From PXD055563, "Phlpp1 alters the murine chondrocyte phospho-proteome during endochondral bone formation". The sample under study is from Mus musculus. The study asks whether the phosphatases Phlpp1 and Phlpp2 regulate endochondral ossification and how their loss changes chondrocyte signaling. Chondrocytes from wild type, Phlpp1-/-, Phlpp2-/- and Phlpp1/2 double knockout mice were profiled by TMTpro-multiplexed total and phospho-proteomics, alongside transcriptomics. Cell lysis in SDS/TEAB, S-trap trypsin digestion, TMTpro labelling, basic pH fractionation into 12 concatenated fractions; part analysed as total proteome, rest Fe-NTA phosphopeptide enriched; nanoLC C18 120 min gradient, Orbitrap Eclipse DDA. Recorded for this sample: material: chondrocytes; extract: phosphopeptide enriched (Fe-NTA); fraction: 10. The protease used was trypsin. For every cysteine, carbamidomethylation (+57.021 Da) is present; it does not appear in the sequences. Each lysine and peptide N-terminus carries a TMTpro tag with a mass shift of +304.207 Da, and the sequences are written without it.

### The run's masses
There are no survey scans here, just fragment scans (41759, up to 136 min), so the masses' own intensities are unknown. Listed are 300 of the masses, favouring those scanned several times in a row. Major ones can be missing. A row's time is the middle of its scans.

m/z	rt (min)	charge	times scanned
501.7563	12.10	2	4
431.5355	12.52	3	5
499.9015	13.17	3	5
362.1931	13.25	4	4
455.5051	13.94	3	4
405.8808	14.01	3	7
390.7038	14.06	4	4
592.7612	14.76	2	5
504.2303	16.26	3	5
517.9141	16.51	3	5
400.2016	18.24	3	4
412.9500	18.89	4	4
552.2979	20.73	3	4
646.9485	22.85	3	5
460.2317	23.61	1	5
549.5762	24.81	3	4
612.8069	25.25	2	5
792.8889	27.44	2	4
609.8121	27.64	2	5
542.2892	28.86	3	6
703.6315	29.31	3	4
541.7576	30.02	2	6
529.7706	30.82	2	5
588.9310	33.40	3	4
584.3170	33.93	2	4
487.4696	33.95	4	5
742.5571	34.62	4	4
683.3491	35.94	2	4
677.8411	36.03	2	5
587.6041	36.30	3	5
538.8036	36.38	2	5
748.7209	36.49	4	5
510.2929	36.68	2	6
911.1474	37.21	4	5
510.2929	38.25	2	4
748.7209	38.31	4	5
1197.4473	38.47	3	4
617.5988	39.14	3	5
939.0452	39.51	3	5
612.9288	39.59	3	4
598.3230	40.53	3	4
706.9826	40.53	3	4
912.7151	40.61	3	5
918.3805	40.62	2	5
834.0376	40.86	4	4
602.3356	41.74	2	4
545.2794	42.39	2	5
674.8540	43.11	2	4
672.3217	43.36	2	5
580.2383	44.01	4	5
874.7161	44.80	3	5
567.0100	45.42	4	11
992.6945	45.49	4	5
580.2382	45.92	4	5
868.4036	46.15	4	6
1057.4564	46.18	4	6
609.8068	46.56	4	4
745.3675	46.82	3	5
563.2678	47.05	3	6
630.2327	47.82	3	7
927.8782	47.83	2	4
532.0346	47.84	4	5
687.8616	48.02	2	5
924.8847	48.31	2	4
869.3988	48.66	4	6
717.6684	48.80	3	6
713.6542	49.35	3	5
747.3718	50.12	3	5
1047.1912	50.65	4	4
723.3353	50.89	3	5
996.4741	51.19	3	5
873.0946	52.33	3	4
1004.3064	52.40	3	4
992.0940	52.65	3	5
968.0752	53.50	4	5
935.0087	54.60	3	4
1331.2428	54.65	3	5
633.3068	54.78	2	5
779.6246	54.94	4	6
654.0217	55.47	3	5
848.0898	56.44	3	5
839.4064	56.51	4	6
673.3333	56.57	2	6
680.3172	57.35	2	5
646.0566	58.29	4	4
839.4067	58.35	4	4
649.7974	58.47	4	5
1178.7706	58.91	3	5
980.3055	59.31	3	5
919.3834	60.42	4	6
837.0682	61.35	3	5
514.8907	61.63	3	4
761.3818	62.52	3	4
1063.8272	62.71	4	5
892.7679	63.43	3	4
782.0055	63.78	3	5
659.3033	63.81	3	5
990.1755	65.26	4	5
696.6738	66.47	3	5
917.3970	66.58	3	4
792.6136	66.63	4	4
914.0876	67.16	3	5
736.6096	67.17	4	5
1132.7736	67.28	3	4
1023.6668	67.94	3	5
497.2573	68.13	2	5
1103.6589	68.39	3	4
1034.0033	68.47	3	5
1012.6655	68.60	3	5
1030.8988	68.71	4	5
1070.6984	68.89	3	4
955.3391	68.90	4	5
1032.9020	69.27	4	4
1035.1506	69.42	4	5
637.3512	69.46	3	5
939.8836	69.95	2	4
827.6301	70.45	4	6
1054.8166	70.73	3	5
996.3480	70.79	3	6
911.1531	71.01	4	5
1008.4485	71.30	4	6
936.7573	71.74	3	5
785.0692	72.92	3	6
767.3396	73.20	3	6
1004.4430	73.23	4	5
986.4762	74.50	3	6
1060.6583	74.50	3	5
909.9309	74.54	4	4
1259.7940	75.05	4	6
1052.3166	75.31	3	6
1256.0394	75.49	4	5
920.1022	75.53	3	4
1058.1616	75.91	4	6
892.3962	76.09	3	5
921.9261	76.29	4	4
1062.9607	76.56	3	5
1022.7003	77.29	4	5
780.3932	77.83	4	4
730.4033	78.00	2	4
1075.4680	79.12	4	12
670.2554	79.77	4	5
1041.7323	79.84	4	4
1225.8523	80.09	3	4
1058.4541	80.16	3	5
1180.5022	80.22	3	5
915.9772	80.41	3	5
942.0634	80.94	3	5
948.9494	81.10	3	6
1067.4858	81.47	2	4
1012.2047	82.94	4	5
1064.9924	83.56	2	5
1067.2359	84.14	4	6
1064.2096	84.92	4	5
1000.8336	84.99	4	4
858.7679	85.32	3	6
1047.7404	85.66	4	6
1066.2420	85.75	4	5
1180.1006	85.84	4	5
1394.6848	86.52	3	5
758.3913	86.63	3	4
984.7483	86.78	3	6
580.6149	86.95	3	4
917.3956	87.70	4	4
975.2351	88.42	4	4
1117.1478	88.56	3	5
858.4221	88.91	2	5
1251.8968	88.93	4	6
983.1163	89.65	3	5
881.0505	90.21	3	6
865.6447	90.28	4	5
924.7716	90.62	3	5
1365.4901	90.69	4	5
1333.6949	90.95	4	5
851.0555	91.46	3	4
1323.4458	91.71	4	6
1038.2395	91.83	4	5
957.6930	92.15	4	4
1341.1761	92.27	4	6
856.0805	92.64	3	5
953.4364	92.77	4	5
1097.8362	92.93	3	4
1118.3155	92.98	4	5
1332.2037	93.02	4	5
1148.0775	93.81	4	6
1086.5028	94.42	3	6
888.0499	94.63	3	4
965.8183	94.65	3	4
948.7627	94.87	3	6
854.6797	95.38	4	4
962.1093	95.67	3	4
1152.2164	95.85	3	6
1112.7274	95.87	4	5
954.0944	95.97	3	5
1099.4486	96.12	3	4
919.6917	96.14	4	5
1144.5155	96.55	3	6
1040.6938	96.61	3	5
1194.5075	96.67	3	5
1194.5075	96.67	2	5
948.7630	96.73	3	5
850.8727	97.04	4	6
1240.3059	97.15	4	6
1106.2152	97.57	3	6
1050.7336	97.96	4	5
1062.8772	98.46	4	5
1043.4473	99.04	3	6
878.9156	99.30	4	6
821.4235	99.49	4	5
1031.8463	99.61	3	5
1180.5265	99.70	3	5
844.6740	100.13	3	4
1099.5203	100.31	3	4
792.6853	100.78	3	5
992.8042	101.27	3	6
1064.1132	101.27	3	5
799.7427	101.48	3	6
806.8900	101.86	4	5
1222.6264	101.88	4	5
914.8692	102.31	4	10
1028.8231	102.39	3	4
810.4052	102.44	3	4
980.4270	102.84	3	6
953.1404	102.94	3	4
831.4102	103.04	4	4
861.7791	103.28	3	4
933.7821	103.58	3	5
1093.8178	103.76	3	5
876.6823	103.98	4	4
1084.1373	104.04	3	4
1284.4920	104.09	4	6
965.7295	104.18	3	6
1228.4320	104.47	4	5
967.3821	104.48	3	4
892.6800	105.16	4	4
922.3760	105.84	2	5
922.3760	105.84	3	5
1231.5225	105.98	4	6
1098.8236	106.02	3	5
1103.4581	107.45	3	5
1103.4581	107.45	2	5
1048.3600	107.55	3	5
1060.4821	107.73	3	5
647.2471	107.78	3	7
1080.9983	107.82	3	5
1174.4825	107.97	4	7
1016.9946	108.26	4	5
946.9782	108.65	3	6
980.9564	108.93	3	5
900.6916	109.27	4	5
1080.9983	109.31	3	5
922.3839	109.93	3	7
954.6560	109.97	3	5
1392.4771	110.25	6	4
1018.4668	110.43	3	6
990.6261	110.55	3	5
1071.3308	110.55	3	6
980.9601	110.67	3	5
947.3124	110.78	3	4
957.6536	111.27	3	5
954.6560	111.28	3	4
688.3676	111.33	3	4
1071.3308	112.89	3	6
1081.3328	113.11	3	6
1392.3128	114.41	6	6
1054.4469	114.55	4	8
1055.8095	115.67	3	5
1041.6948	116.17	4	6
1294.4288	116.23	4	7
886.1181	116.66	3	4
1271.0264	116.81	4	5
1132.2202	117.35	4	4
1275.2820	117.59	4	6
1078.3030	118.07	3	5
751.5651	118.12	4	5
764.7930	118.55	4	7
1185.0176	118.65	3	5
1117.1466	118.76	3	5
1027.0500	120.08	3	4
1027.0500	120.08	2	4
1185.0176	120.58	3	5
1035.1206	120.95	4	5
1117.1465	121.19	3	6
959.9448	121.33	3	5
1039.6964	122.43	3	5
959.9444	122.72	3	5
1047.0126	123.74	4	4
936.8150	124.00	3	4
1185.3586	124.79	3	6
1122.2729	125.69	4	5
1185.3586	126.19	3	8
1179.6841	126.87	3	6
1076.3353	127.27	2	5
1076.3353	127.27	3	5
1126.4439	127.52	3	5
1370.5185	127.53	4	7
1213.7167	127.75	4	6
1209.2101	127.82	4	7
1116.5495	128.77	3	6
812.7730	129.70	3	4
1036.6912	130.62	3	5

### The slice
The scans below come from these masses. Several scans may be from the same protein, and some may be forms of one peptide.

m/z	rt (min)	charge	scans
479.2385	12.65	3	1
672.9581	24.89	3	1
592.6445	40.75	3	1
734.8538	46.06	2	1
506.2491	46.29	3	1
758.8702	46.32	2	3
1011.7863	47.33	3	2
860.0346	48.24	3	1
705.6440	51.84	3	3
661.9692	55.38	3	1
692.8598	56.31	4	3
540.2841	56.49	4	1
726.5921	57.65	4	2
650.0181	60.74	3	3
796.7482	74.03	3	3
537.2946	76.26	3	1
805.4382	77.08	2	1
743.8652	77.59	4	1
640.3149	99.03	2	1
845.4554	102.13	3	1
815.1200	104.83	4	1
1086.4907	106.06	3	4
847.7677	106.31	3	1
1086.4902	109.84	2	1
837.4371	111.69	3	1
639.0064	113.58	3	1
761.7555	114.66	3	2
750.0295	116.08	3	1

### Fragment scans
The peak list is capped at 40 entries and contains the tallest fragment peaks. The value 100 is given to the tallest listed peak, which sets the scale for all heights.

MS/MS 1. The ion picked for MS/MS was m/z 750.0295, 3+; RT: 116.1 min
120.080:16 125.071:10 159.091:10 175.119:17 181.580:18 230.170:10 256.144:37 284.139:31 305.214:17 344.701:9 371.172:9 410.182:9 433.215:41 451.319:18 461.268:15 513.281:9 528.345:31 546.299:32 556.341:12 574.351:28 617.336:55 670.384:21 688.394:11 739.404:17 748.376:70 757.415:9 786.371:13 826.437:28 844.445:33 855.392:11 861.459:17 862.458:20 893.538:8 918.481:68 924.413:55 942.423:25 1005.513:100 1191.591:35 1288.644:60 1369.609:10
Fragment matches: immonium W = 159.091, y1 = 175.119, internal-PW-CO = 256.144, internal-PW = 284.139, whole tag = 305.214, internal-SPW = 371.172, y4 = 433.215, b2-H3PO4 = 461.268, y5 = 546.299, b3-H3PO4 = 574.351, y6 = 617.336, b4-H3PO4 = 688.394, y7 = 748.376, b4 = 786.371, b5-H2O = 855.392, y8 = 861.459, b6-H3PO4 = 862.458, y9 = 918.481, b6-H2O = 942.423, y10 = 1005.513, y11 = 1191.591, y12 = 1288.644, b10-H2O = 1369.609
Interpretation: SS[+79.9663]LNSSPWSGLMALGNSR
Match confidence: 0.50
Other possibilities: S[+79.9663]SLNSSPWSGLMALGNSR [0.45]
Localization is not certain.

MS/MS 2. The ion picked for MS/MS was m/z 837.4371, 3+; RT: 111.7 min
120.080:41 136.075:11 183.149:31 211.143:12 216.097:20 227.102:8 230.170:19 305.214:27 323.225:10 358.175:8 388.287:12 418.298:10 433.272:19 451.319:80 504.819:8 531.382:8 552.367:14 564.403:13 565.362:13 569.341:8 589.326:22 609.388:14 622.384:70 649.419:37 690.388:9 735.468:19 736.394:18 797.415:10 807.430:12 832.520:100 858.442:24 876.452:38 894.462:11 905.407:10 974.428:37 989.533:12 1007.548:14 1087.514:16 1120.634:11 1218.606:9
Fragment matches: immonium F = 120.080, internal-PI-CO = 183.149, internal-PI = 211.143, internal-NT = 216.097, whole tag = 305.214, b1 = 433.272, y1 = 451.319, y2 = 565.362, b3-H3PO4 = 589.326, y3 = 622.384, y4 = 735.468, b4-H3PO4 = 736.394, b5-H3PO4 = 807.430, y5 = 832.520, b6-H3PO4 = 894.462, b5 = 905.407, b6-H2O = 974.428, b7-H3PO4 = 1007.548, b7-H2O = 1087.514, b8-H3PO4 = 1120.634, b8 = 1218.606
Interpretation: QSS[+79.9663]FASLLNTNMPIGNK
Match confidence: 0.50
Other possibilities: QS[+79.9663]SFASLLNTNMPIGNK [0.45]
Localization is not certain.

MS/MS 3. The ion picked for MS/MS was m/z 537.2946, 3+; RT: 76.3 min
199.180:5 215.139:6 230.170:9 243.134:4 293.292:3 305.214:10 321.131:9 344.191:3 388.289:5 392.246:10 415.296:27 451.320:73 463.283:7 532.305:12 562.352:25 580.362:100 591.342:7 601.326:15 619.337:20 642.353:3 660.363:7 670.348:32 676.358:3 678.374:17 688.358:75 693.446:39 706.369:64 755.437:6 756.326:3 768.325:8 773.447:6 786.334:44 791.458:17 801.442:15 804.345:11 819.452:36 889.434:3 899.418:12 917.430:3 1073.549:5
Fragment matches: internal-LE-CO = 215.139, internal-LE = 243.134, whole tag = 305.214, b1 = 392.246, y1 = 451.320, b2 = 463.283, b3-H3PO4 = 532.305, y2-H2O = 562.352, y2 = 580.362, b4-H3PO4 = 619.337, y3 = 693.446, b5-H3PO4 = 706.369, b5-H2O = 786.334, b5 = 804.345, b6-H3PO4 = 819.452, a6 = 889.434, b6-H2O = 899.418, b6 = 917.430
Interpretation: SAS[+79.9663]SSLLEK
Match confidence: 0.95
Other possibilities: SASS[+79.9663]SLLEK [0.05]
Localization is not certain.

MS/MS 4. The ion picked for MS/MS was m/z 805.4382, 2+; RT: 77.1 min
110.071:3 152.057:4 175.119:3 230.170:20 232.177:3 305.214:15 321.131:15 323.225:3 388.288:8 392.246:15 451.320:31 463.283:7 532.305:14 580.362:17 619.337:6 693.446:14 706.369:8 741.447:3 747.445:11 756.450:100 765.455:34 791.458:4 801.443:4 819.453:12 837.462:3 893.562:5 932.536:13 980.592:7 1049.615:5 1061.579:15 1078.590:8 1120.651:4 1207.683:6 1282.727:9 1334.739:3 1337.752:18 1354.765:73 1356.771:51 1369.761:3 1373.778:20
The same neutral mass as scan 3, at another charge. The peaks in common include scan 3's b1, b2, y1, y2 and y3.
Fragment matches: whole tag = 305.214, b1 = 392.246, y1 = 451.320, b2 = 463.283, b3-H3PO4 = 532.305, y2 = 580.362, b4-H3PO4 = 619.337, y3 = 693.446, b5-H3PO4 = 706.369, prec-H3PO4++ = 756.450, b6-H3PO4 = 819.453, y5 = 893.562, b7-H3PO4 = 932.536, y6 = 980.592, y7-H3PO4 = 1049.615, b8-H3PO4 = 1061.579, y8-H3PO4 = 1120.651
Interpretation: SAS[+79.9663]SSLLEK
Match confidence: 0.98
Other possibilities: none found

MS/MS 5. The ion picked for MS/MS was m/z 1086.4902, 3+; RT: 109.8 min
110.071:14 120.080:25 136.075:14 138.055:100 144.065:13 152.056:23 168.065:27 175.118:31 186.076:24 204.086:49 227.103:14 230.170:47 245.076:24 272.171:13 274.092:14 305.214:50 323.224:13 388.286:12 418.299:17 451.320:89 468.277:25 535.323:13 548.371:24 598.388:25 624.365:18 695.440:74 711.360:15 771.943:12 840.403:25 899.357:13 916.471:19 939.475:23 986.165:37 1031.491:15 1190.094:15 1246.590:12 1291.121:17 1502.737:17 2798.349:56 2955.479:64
Fragment matches: immonium F = 120.080, immonium Y = 136.075, whole tag = 305.214, y1 = 451.320, b1 = 468.277, y2 = 598.388, b3 = 624.365, y3 = 695.440, b5 = 916.471, b6 = 1031.491
Interpretation: YGVYEDENY[+79.9663]EVESDDEEIPFK
Match confidence: 0.45
Other possibilities: YGVYEDENYEVES[+79.9663]DDEEIPFK [0.40]
Localization is not certain.

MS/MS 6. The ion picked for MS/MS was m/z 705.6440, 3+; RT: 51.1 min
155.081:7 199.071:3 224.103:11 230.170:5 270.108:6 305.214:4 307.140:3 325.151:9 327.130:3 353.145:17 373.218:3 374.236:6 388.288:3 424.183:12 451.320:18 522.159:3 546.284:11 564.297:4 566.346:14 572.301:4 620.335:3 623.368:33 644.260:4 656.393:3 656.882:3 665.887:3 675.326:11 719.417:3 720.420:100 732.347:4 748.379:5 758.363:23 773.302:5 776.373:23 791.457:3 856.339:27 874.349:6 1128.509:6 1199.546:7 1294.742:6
Fragment matches: internal-PG = 155.081, internal-PGD = 270.108, whole tag = 305.214, y1 = 451.320, internal-PGS[+79.9663]EA = 522.159, b3-H3PO4 = 546.284, y2 = 566.346, y9-H3PO4++ = 572.301, y3 = 623.368, b3 = 644.260, b4-H3PO4 = 675.326, y4 = 720.420, b4 = 773.302, b5-H3PO4 = 776.373, y5 = 791.457, b5-H2O = 856.339, b5 = 874.349
Interpretation: S[+79.9663]GDETPGS[+79.9663]EAPGDK
Match confidence: 0.99
Other possibilities: none found

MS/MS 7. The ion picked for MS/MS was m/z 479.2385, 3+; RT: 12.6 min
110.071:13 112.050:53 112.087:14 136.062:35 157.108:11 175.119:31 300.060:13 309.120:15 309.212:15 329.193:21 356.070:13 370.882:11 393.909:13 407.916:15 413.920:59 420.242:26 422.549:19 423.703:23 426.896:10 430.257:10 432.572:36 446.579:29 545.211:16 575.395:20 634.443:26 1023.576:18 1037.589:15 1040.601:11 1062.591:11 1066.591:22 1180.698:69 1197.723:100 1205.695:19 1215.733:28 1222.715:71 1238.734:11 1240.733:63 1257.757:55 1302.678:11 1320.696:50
Fragment matches: immonium R-NH3 = 112.087, y1-H2O = 157.108, y1 = 175.119, b2++ = 309.212, prec-H3PO4+++ = 446.579, b5 = 1037.589
Interpretation: RRPS[+79.9663]RGS[+79.9663]R
Match confidence: 0.35
Other possibilities: none found

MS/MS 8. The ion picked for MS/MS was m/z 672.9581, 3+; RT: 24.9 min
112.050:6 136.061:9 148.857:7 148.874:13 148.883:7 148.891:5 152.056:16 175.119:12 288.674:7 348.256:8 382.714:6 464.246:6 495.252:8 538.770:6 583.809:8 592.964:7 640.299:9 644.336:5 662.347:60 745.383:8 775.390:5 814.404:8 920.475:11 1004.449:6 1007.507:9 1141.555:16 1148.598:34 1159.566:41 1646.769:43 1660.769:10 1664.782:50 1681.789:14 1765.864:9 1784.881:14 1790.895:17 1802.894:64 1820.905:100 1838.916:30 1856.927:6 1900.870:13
Fragment matches: y1 = 175.119, b2++ = 288.674, y4 = 464.246, b7-H2O++ = 495.252, b8-H3PO4++ = 538.770, prec-H3PO4+++ = 640.299, y6-H2O = 644.336, y6 = 662.347, y7-H3PO4 = 745.383, b4-NH3 = 775.390, b6 = 920.475, b7 = 1007.507
Interpretation: RDSEAGSS[+79.9663]T[+79.9663]PTTSTR
Match confidence: 0.70
Other possibilities: RDSEAGS[+79.9663]ST[+79.9663]PTTSTR [0.25]
Localization is not certain.

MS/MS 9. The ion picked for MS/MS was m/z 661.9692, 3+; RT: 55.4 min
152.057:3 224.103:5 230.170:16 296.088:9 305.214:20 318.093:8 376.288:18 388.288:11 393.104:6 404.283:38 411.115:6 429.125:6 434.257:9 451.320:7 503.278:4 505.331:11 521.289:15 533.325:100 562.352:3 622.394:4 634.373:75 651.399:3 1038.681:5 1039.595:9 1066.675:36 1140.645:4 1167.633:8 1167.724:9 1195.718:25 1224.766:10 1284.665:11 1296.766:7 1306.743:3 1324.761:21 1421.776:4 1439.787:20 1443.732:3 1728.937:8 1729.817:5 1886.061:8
Fragment matches: whole tag = 305.214, y3-H3PO4 = 318.093, b1 = 434.257, b2-H2O = 503.278, b2 = 521.289, b3 = 634.373, a4 = 1038.681, b4 = 1066.675, a5 = 1167.724, b5 = 1195.718, a6 = 1296.766, b6-H2O = 1306.743, b6 = 1324.761, b7-H2O = 1421.776, b7 = 1439.787
Interpretation: ESLKEEDES[+79.9663]DD
Match confidence: 0.99
Other possibilities: none found

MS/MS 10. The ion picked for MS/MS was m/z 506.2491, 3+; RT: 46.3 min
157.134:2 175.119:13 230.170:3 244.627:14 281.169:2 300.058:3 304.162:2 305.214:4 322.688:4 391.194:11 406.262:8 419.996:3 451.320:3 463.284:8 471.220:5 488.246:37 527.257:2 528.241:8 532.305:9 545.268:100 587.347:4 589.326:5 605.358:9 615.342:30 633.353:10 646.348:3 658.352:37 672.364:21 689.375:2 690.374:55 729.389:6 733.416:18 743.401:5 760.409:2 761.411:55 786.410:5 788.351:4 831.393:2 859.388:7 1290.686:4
Fragment matches: y1 = 175.119, y4++ = 244.627, y2 = 304.162, whole tag = 305.214, y3 = 391.194, b1 = 406.262, b2 = 463.284, y4-NH3 = 471.220, y4 = 488.246, y5-H2O = 527.257, y5-NH3 = 528.241, b3-H3PO4 = 532.305, y5 = 545.268, b4-H3PO4 = 633.353, y6 = 658.352, b5-H3PO4 = 690.374, y7 = 729.389, b6-H3PO4 = 761.411, y8 = 786.410, b5 = 788.351, a6 = 831.393, b6 = 859.388
Interpretation: TGS[+79.9663]TGALGPSER
Match confidence: 0.85
Other possibilities: TGST[+79.9663]GALGPSER [0.10]
Localization is not certain.

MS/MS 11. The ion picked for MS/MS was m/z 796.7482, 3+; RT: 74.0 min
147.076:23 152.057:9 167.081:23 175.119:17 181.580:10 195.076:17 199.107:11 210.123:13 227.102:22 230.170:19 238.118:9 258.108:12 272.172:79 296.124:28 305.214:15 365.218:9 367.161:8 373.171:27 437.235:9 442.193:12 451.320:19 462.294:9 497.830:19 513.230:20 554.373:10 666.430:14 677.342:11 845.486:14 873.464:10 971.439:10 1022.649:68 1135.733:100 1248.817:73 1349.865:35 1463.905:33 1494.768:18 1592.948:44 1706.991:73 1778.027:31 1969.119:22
Fragment matches: y1 = 147.076, internal-PE-CO = 199.107, internal-PE = 227.102, y2-H2O = 258.108, whole tag = 305.214, y3 = 373.171, y4-H3PO4 = 442.193, b3++ = 462.294, y5-H3PO4 = 513.230, b7-H2O++ = 666.430, b10-NH3++ = 845.486, b4 = 1022.649, b5 = 1135.733, b6 = 1248.817, b7 = 1349.865, b8 = 1463.905, b9 = 1592.948, b10 = 1706.991, b11 = 1778.027
Interpretation: KEGVILTNENAAS[+79.9663]PEQ
Match confidence: 0.99
Other possibilities: none found

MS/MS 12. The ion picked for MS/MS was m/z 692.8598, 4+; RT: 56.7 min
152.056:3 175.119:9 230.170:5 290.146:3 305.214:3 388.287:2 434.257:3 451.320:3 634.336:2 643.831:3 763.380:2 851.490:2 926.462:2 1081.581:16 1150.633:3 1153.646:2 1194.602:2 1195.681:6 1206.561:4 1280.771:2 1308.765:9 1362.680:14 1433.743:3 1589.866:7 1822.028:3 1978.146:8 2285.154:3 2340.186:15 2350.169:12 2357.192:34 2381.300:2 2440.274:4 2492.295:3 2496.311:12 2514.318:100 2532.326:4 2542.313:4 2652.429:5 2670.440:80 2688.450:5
Fragment matches: y1 = 175.119, y2 = 290.146, whole tag = 305.214, b1 = 434.257, b3 = 634.336, b4 = 763.380, y4 = 851.490, y6 = 1081.581, b5 = 1195.681, a6 = 1280.771, b6 = 1308.765, y9-H3PO4 = 1362.680, b9-H3PO4 = 1589.866, b13-H3PO4 = 2381.300, b14-H3PO4 = 2496.311
Interpretation: EAEEKLPS[+79.9663]DTEKEDR
Match confidence: 0.99
Other possibilities: none found

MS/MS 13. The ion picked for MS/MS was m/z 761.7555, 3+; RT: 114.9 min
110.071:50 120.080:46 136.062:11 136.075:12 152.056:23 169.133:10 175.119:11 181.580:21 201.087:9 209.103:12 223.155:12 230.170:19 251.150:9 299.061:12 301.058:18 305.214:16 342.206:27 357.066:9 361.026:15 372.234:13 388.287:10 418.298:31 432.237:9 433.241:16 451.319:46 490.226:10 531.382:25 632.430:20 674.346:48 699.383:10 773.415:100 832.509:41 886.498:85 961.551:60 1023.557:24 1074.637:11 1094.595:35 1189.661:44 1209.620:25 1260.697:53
Fragment matches: immonium H = 110.071, internal-EA = 201.087, internal-AH = 209.103, internal-HL-CO = 223.155, internal-HL = 251.150, whole tag = 305.214, b1 = 418.298, y4 = 490.226, b2 = 531.382, b3 = 632.430, y6 = 674.346, b10++ = 699.383, y7 = 773.415, b5 = 832.509, y8 = 886.498, b6 = 961.551, y9 = 1023.557, b7 = 1074.637, y10 = 1094.595, b8 = 1189.661, y11 = 1209.620, b9 = 1260.697
Interpretation: ILTEAEIDAHLVALAERD
Match confidence: 0.99
Other possibilities: none found

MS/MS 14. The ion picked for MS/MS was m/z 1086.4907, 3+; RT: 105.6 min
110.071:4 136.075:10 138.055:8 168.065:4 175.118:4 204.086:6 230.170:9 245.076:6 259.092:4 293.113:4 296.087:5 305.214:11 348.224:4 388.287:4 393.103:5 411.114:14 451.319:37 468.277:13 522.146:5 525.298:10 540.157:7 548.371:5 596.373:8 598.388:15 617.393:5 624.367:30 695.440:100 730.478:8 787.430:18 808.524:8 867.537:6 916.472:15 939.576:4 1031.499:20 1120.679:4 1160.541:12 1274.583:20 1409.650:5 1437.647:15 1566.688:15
Fragment matches: immonium Y = 136.075, internal-ED = 245.076, internal-EE = 259.092, internal-YE = 293.113, whole tag = 305.214, y3++ = 348.224, y1 = 451.319, b1 = 468.277, b2 = 525.298, a3 = 596.373, y2 = 598.388, b3 = 624.367, y3 = 695.440, b4 = 787.430, y4 = 808.524, b5 = 916.472, b6 = 1031.499, b7 = 1160.541, b8 = 1274.583, a9 = 1409.650, b9 = 1437.647, b10 = 1566.688
Interpretation: YGVYEDENYEVES[+79.9663]DDEEIPFK
Match confidence: 0.99
Other possibilities: none found

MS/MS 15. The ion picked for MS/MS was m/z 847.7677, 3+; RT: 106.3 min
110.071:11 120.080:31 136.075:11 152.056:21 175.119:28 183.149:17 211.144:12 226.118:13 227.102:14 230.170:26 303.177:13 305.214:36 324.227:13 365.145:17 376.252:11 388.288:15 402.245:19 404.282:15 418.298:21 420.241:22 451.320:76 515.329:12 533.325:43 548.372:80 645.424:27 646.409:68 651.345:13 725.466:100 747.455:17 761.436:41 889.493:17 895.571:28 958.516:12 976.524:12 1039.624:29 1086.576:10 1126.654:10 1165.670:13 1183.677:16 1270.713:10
Fragment matches: y1 = 175.119, internal-LP-CO = 183.149, internal-LP = 211.144, y2 = 303.177, whole tag = 305.214, internal-LPL = 324.227, y3 = 402.245, b1 = 420.241, y4 = 515.329, b2 = 533.325, b3 = 646.409, y6 = 725.466, b4 = 761.436, b5 = 889.493, y8 = 895.571, b6-H2O = 958.516, b6 = 976.524, y10 = 1039.624, b7-H2O = 1086.576, y11 = 1126.654, y12-H2O = 1165.670, y12 = 1183.677, y13 = 1270.713
Interpretation: DLIDQSQS[+79.9663]SGSGSGLPLLVQR
Match confidence: 0.80
Other possibilities: DLIDQSQSS[+79.9663]GSGSGLPLLVQR [0.10]; DLIDQS[+79.9663]QSSGSGSGLPLLVQR [0.05]
Localization is not certain.

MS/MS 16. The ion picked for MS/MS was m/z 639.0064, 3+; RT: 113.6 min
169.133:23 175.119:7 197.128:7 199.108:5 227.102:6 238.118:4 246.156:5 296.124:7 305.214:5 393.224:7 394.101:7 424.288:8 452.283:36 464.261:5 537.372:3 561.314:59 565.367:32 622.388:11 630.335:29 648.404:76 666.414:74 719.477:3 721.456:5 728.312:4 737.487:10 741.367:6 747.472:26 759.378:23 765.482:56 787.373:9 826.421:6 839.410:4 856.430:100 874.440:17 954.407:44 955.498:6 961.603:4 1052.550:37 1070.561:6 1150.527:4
Fragment matches: internal-VP-CO = 169.133, y1 = 175.119, internal-VP = 197.128, internal-PE-CO = 199.108, internal-PE = 227.102, y2 = 246.156, whole tag = 305.214, y3 = 393.224, internal-PES[+79.9663] = 394.101, a1 = 424.288, b1 = 452.283, y4 = 464.261, a2 = 537.372, y5 = 561.314, b2 = 565.367, y6-H3PO4 = 630.335, b3-H2O = 648.404, b3 = 666.414, y6 = 728.312, a4 = 737.487, b4-H2O = 747.472, y7-H3PO4 = 759.378, b4 = 765.482, y8-H3PO4 = 856.430, y8 = 954.407, y9-H3PO4 = 955.498, b6 = 961.603, y10-H3PO4 = 1052.550, y10 = 1150.527
Interpretation: FLTVPVPES[+79.9663]PAFAR
Match confidence: 0.99
Other possibilities: none found

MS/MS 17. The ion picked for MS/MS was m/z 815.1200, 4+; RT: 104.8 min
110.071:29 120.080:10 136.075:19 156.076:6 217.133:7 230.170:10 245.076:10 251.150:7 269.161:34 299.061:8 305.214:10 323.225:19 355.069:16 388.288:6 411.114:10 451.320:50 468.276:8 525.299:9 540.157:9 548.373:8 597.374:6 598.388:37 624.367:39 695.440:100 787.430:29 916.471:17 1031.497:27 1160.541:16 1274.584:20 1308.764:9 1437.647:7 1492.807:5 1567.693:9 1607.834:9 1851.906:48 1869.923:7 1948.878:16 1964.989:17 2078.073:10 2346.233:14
Same neutral mass as scan 14, in a different charge state. Shared peaks include scan 14's b5, b6, b7, b8, b9, y1, y2 and y3.
Fragment matches: immonium F = 120.080, immonium Y = 136.075, internal-ED = 245.076, whole tag = 305.214, y1 = 451.320, b1 = 468.276, b2 = 525.299, y2 = 598.388, b3 = 624.367, y3 = 695.440, b4 = 787.430, b5 = 916.471, b6 = 1031.497, b7 = 1160.541, b8 = 1274.584, b9 = 1437.647
Interpretation: YGVYEDENYEVES[+79.9663]DDEEIPFK
Match confidence: 0.98
Other possibilities: none found

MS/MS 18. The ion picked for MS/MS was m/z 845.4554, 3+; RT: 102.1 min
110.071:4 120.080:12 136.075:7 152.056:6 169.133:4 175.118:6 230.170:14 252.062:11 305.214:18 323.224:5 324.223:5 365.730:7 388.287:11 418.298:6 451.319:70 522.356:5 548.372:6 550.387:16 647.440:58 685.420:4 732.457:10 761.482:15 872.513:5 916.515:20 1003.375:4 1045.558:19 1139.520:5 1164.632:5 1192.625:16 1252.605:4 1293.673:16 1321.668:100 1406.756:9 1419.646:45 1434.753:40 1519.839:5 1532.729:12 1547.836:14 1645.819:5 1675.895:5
Fragment matches: immonium F = 120.080, whole tag = 305.214, y3++ = 324.223, b4-H3PO4++ = 365.730, y1 = 451.319, y2 = 550.387, y3 = 647.440, y4 = 761.482, y5-NH3 = 872.513, b6-H3PO4 = 916.515, b7-H3PO4 = 1045.558, b8-H3PO4 = 1192.625, b9-H3PO4 = 1321.668, b9 = 1419.646, b10-H3PO4 = 1434.753, b10 = 1532.729, b11-H3PO4 = 1547.836, b11 = 1645.819, b12-H3PO4 = 1675.895
Interpretation: RSLS[+79.9663]ADEFEILQNPVK
Match confidence: 0.70
Other possibilities: RS[+79.9663]LSADEFEILQNPVK [0.25]
Localization is not certain.

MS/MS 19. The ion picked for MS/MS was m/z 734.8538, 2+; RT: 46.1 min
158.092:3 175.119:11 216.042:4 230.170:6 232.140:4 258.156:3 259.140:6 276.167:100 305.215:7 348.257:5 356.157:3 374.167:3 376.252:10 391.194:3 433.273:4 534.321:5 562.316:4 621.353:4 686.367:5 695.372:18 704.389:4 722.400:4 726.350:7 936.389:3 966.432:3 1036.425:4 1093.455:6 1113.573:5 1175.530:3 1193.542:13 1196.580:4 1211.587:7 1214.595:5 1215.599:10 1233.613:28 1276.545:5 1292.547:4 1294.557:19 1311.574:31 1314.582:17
Fragment matches: y1-NH3 = 158.092, y1 = 175.119, immonium Y(ph) = 216.042, y2-H2O = 258.156, y2-NH3 = 259.140, y2 = 276.167, whole tag = 305.215, a1 = 348.257, y3-NH3 = 374.167, b1 = 376.252, y3 = 391.194, b2 = 433.273, b3 = 534.321, b4 = 621.353, b5-H2O = 704.389, b5 = 722.400, y9 = 1093.455, b8-H2O = 1175.530, b8 = 1193.542
Interpretation: AGTSTY[+79.9663]IDTR
Match confidence: 0.99
Other possibilities: none found

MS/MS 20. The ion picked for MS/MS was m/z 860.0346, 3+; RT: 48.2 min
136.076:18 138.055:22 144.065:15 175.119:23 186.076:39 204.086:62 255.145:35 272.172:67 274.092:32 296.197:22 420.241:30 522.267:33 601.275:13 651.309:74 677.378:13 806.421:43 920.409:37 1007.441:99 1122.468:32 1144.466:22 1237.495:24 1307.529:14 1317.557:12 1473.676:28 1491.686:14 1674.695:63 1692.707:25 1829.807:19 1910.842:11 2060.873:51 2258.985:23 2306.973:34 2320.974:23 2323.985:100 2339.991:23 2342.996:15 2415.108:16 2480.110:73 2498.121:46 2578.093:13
Fragment matches: immonium Y = 136.076, y1 = 175.119, y2-NH3 = 255.145, y2 = 272.172, b1 = 420.241, y4 = 522.267, y5 = 651.309, b4 = 677.378, b5 = 806.421, y8 = 920.409, y9 = 1007.441, y10 = 1122.468, y11 = 1237.495, b11-H3PO4 = 1473.676, y15-H3PO4 = 1674.695, b15-H3PO4 = 1829.807, y19-H3PO4 = 2060.873, prec = 2578.093
Interpretation: DVGTEPRS[+79.9663]DDDSPGDESYPR
Match confidence: 0.99
Other possibilities: none found

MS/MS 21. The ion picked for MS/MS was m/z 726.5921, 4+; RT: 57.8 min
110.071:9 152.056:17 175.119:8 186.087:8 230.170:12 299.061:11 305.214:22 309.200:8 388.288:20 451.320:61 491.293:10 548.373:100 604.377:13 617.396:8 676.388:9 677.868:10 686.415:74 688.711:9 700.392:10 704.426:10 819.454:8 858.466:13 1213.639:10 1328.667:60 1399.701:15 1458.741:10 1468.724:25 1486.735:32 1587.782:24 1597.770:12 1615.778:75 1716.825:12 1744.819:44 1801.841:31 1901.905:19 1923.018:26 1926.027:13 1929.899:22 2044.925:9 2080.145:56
Fragment matches: immonium H = 110.071, internal-GQ = 186.087, whole tag = 305.214, y3-H2O++ = 309.200, y1 = 451.320, b1 = 491.293, y2 = 548.373, b2 = 604.377, y3-H2O = 617.396, y4-H3PO4 = 704.426, b8 = 1213.639, b9 = 1328.667, b10 = 1399.701, a11 = 1458.741, b11-H2O = 1468.724, b11 = 1486.735, a12 = 1587.782, b12-H2O = 1597.770, b12 = 1615.778, a13 = 1716.825, b13 = 1744.819, b14 = 1801.841, a15 = 1901.905, b15 = 1929.899
Interpretation: WLHSGRGDDASEEGQNGS[+79.9663]SPK as its M+1 isotope
Match confidence: 0.90
Other possibilities: none found

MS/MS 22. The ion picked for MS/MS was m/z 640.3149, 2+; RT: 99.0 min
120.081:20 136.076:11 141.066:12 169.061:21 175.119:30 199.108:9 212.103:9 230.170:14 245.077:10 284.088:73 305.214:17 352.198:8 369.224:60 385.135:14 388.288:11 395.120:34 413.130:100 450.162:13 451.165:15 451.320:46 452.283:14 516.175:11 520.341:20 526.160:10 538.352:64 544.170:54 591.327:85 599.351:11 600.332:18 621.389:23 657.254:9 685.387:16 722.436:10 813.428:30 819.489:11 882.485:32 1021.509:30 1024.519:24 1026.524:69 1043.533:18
Fragment matches: immonium F = 120.081, y1 = 175.119, whole tag = 305.214, y3-NH3 = 352.198, y3 = 369.224, b1 = 452.283, prec-H3PO4++ = 591.327, b2 = 599.351, b4-H3PO4 = 813.428
Interpretation: FFMT[+79.9663]PPR
Match confidence: 0.98
Other possibilities: none found

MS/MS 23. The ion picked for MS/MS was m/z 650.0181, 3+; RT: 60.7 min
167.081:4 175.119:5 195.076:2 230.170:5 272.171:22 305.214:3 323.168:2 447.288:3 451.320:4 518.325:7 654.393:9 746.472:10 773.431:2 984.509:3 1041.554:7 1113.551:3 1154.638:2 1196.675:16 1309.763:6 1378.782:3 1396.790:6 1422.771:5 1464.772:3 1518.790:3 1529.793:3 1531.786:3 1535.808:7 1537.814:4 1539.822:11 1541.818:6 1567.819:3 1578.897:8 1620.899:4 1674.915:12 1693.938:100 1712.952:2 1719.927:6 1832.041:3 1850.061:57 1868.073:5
Fragment matches: y1 = 175.119, y2 = 272.171, whole tag = 305.214, y6-H3PO4 = 654.393, y9-H3PO4 = 984.509, y10-H3PO4 = 1113.551, b5 = 1196.675, b6 = 1309.763, b7-H2O = 1378.782, b7 = 1396.790, b9-H3PO4 = 1578.897
Interpretation: KEQSDISIS[+79.9663]PR
Match confidence: 0.95
Other possibilities: none found

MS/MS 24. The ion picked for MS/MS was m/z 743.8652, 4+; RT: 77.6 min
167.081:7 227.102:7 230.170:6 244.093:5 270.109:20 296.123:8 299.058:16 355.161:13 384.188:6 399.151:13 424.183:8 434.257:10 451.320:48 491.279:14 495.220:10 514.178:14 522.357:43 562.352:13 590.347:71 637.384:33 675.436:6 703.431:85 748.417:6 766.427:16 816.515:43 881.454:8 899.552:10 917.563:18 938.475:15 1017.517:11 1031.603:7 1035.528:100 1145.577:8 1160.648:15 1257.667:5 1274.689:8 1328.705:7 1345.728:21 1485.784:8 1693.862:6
Fragment matches: internal-PE = 227.102, internal-NE = 244.093, internal-PGD = 270.109, internal-PEQ = 355.161, internal-PGDE = 399.151, b1 = 434.257, y1 = 451.320, b2 = 491.279, internal-PGDED = 514.178, y2 = 522.357, a3 = 562.352, b3 = 590.347, y3 = 637.384, a4 = 675.436, b4 = 703.431, y4-H2O = 748.417, y4 = 766.427, b5 = 816.515, y5 = 881.454, b6-H2O = 899.552, b6 = 917.563, y6 = 938.475, y7-H2O = 1017.517, b7 = 1031.603, y7 = 1035.528, y8-H2O = 1145.577, b8 = 1160.648, b9-NH3 = 1257.667, b9 = 1274.689, b10-NH3 = 1328.705, b10 = 1345.728, b12-H3PO4 = 1485.784
Interpretation: EGVILTNENAAS[+79.9663]PEQPGDEDAK
Match confidence: 0.99
Other possibilities: none found

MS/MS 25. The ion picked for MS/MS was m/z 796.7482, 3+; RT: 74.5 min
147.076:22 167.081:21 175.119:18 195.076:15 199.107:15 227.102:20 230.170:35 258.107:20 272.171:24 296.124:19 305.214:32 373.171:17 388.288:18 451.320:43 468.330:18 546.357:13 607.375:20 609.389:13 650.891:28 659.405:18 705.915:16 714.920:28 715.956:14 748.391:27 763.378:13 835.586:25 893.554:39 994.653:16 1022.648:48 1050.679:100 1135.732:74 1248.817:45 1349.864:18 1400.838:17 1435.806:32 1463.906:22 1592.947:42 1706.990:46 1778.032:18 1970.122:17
The same precursor as scan 11 and at about the same time. Shared peaks include scan 11's b6, b7, b8, b9, b10, b11, y1 and y3.
Fragment matches: y1 = 147.076, y2-H2O = 258.107, whole tag = 305.214, y3 = 373.171, a4 = 994.653, b4 = 1022.648, b5 = 1135.732, b6 = 1248.817, b7 = 1349.864, b8 = 1463.906, b9 = 1592.947, b10 = 1706.990, b11 = 1778.032
Interpretation: KEGVILTNENAAS[+79.9663]PEQ
Match confidence: 0.99
Other possibilities: none found

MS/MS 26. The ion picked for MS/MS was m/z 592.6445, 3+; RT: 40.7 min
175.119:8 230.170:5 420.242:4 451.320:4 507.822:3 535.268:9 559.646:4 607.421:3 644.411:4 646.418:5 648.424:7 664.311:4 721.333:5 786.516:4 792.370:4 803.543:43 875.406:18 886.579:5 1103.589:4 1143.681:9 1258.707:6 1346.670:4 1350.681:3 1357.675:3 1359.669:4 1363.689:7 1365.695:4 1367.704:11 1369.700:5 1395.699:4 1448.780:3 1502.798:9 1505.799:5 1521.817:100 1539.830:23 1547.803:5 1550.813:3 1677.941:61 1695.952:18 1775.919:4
Fragment matches: y1 = 175.119, b1 = 420.242, y7-H3PO4++ = 507.822, b2 = 535.268, y2 = 607.421, b3 = 664.311, b4 = 721.333, y4-NH3 = 786.516, b5 = 792.370, y4 = 803.543, b6-H3PO4 = 875.406, y5-H3PO4 = 886.579, y8-H3PO4 = 1143.681, y9-H3PO4 = 1258.707, prec = 1775.919
Interpretation: DDEGAT[+79.9663]PVKR
Match confidence: 0.99
Other possibilities: none found

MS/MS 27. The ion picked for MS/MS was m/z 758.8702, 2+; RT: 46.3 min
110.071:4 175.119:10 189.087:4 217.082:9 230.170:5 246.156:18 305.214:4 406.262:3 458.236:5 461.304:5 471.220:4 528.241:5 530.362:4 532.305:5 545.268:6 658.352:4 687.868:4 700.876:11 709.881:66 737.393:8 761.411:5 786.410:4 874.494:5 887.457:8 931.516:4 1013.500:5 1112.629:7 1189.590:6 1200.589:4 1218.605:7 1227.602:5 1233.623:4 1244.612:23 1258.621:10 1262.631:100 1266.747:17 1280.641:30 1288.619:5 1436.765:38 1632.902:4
Same neutral mass as scan 10, at another charge and at about the same time. Shared peaks include scan 10's b1, y1, y5, y6 and y8.
Fragment matches: y1 = 175.119, whole tag = 305.214, b1 = 406.262, y4-NH3 = 471.220, y5-NH3 = 528.241, b3-H3PO4 = 532.305, y5 = 545.268, y6 = 658.352, prec-H3PO4++ = 709.881, b6-H3PO4 = 761.411, y8 = 786.410, b7-H3PO4 = 874.494, y9 = 887.457, b8-H3PO4 = 931.516, y11-H3PO4 = 1013.500
Interpretation: TGS[+79.9663]TGALGPSER
Match confidence: 0.95
Other possibilities: none found

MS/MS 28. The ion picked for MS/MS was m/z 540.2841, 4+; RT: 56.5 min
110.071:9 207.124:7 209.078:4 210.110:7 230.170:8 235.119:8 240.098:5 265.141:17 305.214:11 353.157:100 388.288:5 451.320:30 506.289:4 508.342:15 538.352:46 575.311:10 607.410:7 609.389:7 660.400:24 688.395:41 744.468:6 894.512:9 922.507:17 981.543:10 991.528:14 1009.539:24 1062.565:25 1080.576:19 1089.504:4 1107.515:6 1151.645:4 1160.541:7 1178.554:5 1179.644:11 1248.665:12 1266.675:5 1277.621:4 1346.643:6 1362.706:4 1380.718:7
Fragment matches: immonium H = 110.071, internal-PH-CO = 207.124, internal-PH = 235.119, whole tag = 305.214, y1 = 451.320, b2 = 506.289, y2 = 538.352, b3-H3PO4 = 575.311, y3 = 609.389, b4-H3PO4 = 688.395, b6-H3PO4 = 922.507, b7-H3PO4 = 1009.539, b8-H3PO4 = 1080.576, b7-H2O = 1089.504, b7 = 1107.515, b8-H2O = 1160.541, b8 = 1178.554, b9-H3PO4 = 1179.644, b10-H3PO4 = 1266.675, b9 = 1277.621, b10-H2O = 1346.643, b11-H3PO4 = 1380.718
Interpretation: SNS[+79.9663]LPHSAVSNAASK
Match confidence: 0.98
Other possibilities: none found

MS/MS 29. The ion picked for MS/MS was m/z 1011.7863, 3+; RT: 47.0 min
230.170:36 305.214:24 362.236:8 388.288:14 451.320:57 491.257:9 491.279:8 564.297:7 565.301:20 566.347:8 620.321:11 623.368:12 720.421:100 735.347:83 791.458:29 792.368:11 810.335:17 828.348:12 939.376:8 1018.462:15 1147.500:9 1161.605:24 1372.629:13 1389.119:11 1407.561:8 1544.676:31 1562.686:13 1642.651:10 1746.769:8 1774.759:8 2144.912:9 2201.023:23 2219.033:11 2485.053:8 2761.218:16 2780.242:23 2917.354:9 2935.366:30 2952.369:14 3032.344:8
Compared with scan 6, the neutral mass is about 918.43 Da heavier. The peaks in common include that scan's y1, y2, y3, y4 and y5.
Fragment matches: whole tag = 305.214, b1 = 362.236, y1 = 451.320, b2 = 491.279, y2 = 566.347, b3 = 620.321, y3 = 623.368, y4 = 720.421, b4 = 735.347, y5 = 791.458, b5 = 792.368, b7 = 1018.462, b8 = 1147.500, y9 = 1161.605, b10-H3PO4 = 1372.629, b12-H3PO4 = 1544.676, b12 = 1642.651, b14-H3PO4 = 1774.759, y17 = 2144.912, y19-H3PO4 = 2201.023, b22-H3PO4 = 2485.053
Interpretation: GEEDGPEERS[+79.9663]GDETPGSEAPGDK
Match confidence: 0.60
Other possibilities: GEEDGPEERSGDET[+79.9663]PGSEAPGDK [0.40]
Localization is not certain.

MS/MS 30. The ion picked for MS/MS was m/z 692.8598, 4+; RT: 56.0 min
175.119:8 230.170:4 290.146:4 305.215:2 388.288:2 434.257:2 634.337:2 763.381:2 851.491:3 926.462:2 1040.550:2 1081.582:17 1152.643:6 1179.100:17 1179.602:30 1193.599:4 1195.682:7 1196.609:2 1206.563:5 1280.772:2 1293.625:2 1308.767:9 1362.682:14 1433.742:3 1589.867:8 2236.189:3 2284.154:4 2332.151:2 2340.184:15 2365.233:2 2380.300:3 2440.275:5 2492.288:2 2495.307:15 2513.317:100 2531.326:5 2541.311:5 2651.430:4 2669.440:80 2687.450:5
The same precursor as scan 12. Recurring here: that scan's b3, b4, b5, b6, y1, y2, y4 and y6.
Fragment matches: y1 = 175.119, y2 = 290.146, whole tag = 305.215, b1 = 434.257, b3 = 634.337, b4 = 763.381, y4 = 851.491, y6 = 1081.582, b5 = 1195.682, y7 = 1196.609, a6 = 1280.772, b6 = 1308.767, y9-H3PO4 = 1362.682, b9-H3PO4 = 1589.867
Interpretation: EAEEKLPS[+79.9663]DTEKEDR
Match confidence: 0.99
Other possibilities: none found

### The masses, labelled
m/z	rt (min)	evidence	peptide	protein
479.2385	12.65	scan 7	RRPS[+79.9663]RGS[+79.9663]R (only a guess)	Smarca4, if the peptide is right
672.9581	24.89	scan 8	RDSEAGSS[+79.9663]T[+79.9663]PTTSTR (site uncertain)	Smarca4
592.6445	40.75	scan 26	DDEGAT[+79.9663]PVKR	Usp34
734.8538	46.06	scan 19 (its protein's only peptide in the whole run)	AGTSTY[+79.9663]IDTR	Capn6 (rests on one peptide)
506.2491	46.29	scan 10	TGS[+79.9663]TGALGPSER (site uncertain)	Ppp1r12c
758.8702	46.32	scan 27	TGS[+79.9663]TGALGPSER	Ppp1r12c
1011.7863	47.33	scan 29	GEEDGPEERS[+79.9663]GDETPGSEAPGDK (site uncertain)	Hnrnpul2
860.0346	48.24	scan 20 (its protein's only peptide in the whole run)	DVGTEPRS[+79.9663]DDDSPGDESYPR	Lyst (rests on one peptide)
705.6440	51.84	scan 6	S[+79.9663]GDETPGS[+79.9663]EAPGDK	Hnrnpul2
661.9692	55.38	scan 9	ESLKEEDES[+79.9663]DD	Psma3
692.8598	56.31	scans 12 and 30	EAEEKLPS[+79.9663]DTEKEDR	Rtn4
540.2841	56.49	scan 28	SNS[+79.9663]LPHSAVSNAASK	Wdr20
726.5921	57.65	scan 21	WLHSGRGDDASEEGQNGS[+79.9663]SPK as its M+1 isotope	-
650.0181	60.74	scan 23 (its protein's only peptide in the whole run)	KEQSDISIS[+79.9663]PR	Rsrc2 (rests on one peptide)
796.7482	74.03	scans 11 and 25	KEGVILTNENAAS[+79.9663]PEQ	Nsun2
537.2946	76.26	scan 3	SAS[+79.9663]SSLLEK (site uncertain)	Ppp1r12c
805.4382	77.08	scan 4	SAS[+79.9663]SSLLEK	Ppp1r12c
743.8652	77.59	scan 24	EGVILTNENAAS[+79.9663]PEQPGDEDAK	Nsun2
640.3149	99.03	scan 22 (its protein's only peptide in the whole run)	FFMT[+79.9663]PPR	Lin9 (rests on one peptide)
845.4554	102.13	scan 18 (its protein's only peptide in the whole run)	RSLS[+79.9663]ADEFEILQNPVK (site uncertain)	Resf1 (rests on one peptide)
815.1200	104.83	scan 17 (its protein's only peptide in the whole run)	YGVYEDENYEVES[+79.9663]DDEEIPFK	Rnf113a2 (rests on one peptide)
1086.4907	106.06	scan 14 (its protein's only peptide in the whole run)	YGVYEDENYEVES[+79.9663]DDEEIPFK	Rnf113a2 (rests on one peptide)
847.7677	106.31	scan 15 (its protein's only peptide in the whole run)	DLIDQSQS[+79.9663]SGSGSGLPLLVQR (site uncertain)	Bmpr1a (rests on one peptide)
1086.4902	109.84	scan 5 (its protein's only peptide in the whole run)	YGVYEDENY[+79.9663]EVESDDEEIPFK (site uncertain)	Rnf113a2 (rests on one peptide)
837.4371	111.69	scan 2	QSS[+79.9663]FASLLNTNMPIGNK (site uncertain)	Usp34
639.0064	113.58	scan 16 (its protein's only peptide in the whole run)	FLTVPVPES[+79.9663]PAFAR	Klrg2 (rests on one peptide)
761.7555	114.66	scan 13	ILTEAEIDAHLVALAERD	Psma6
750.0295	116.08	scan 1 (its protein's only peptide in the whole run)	SS[+79.9663]LNSSPWSGLMALGNSR (site uncertain)	Stt3b (rests on one peptide)

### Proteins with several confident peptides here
- Scans 2 and 26: 2 peptides of Ubiquitin carboxyl-terminal hydrolase 34 (Usp34, Q6ZQ93). These scans cover residues 485-501 and 3382-3391 of its 3582 residues.
- Scans 3, 4, 10 and 27: 2 peptides of Protein phosphatase 1 regulatory subunit 12C (Ppp1r12c, Q3UMT1). These scans cover residues 429-440 and 452-460 of its 782 residues.
- Scans 6 and 29: 2 peptides of Heterogeneous nuclear ribonucleoprotein U-like protein 2 (Hnrnpul2, Q00PI9). These scans cover residues 150-172 of its 745 residues.
- Scans 11, 24 and 25: 2 peptides of RNA cytosine C(5)-methyltransferase NSUN2 (Nsun2, Q1HFZ0). These scans cover residues 711-733 of its 757 residues.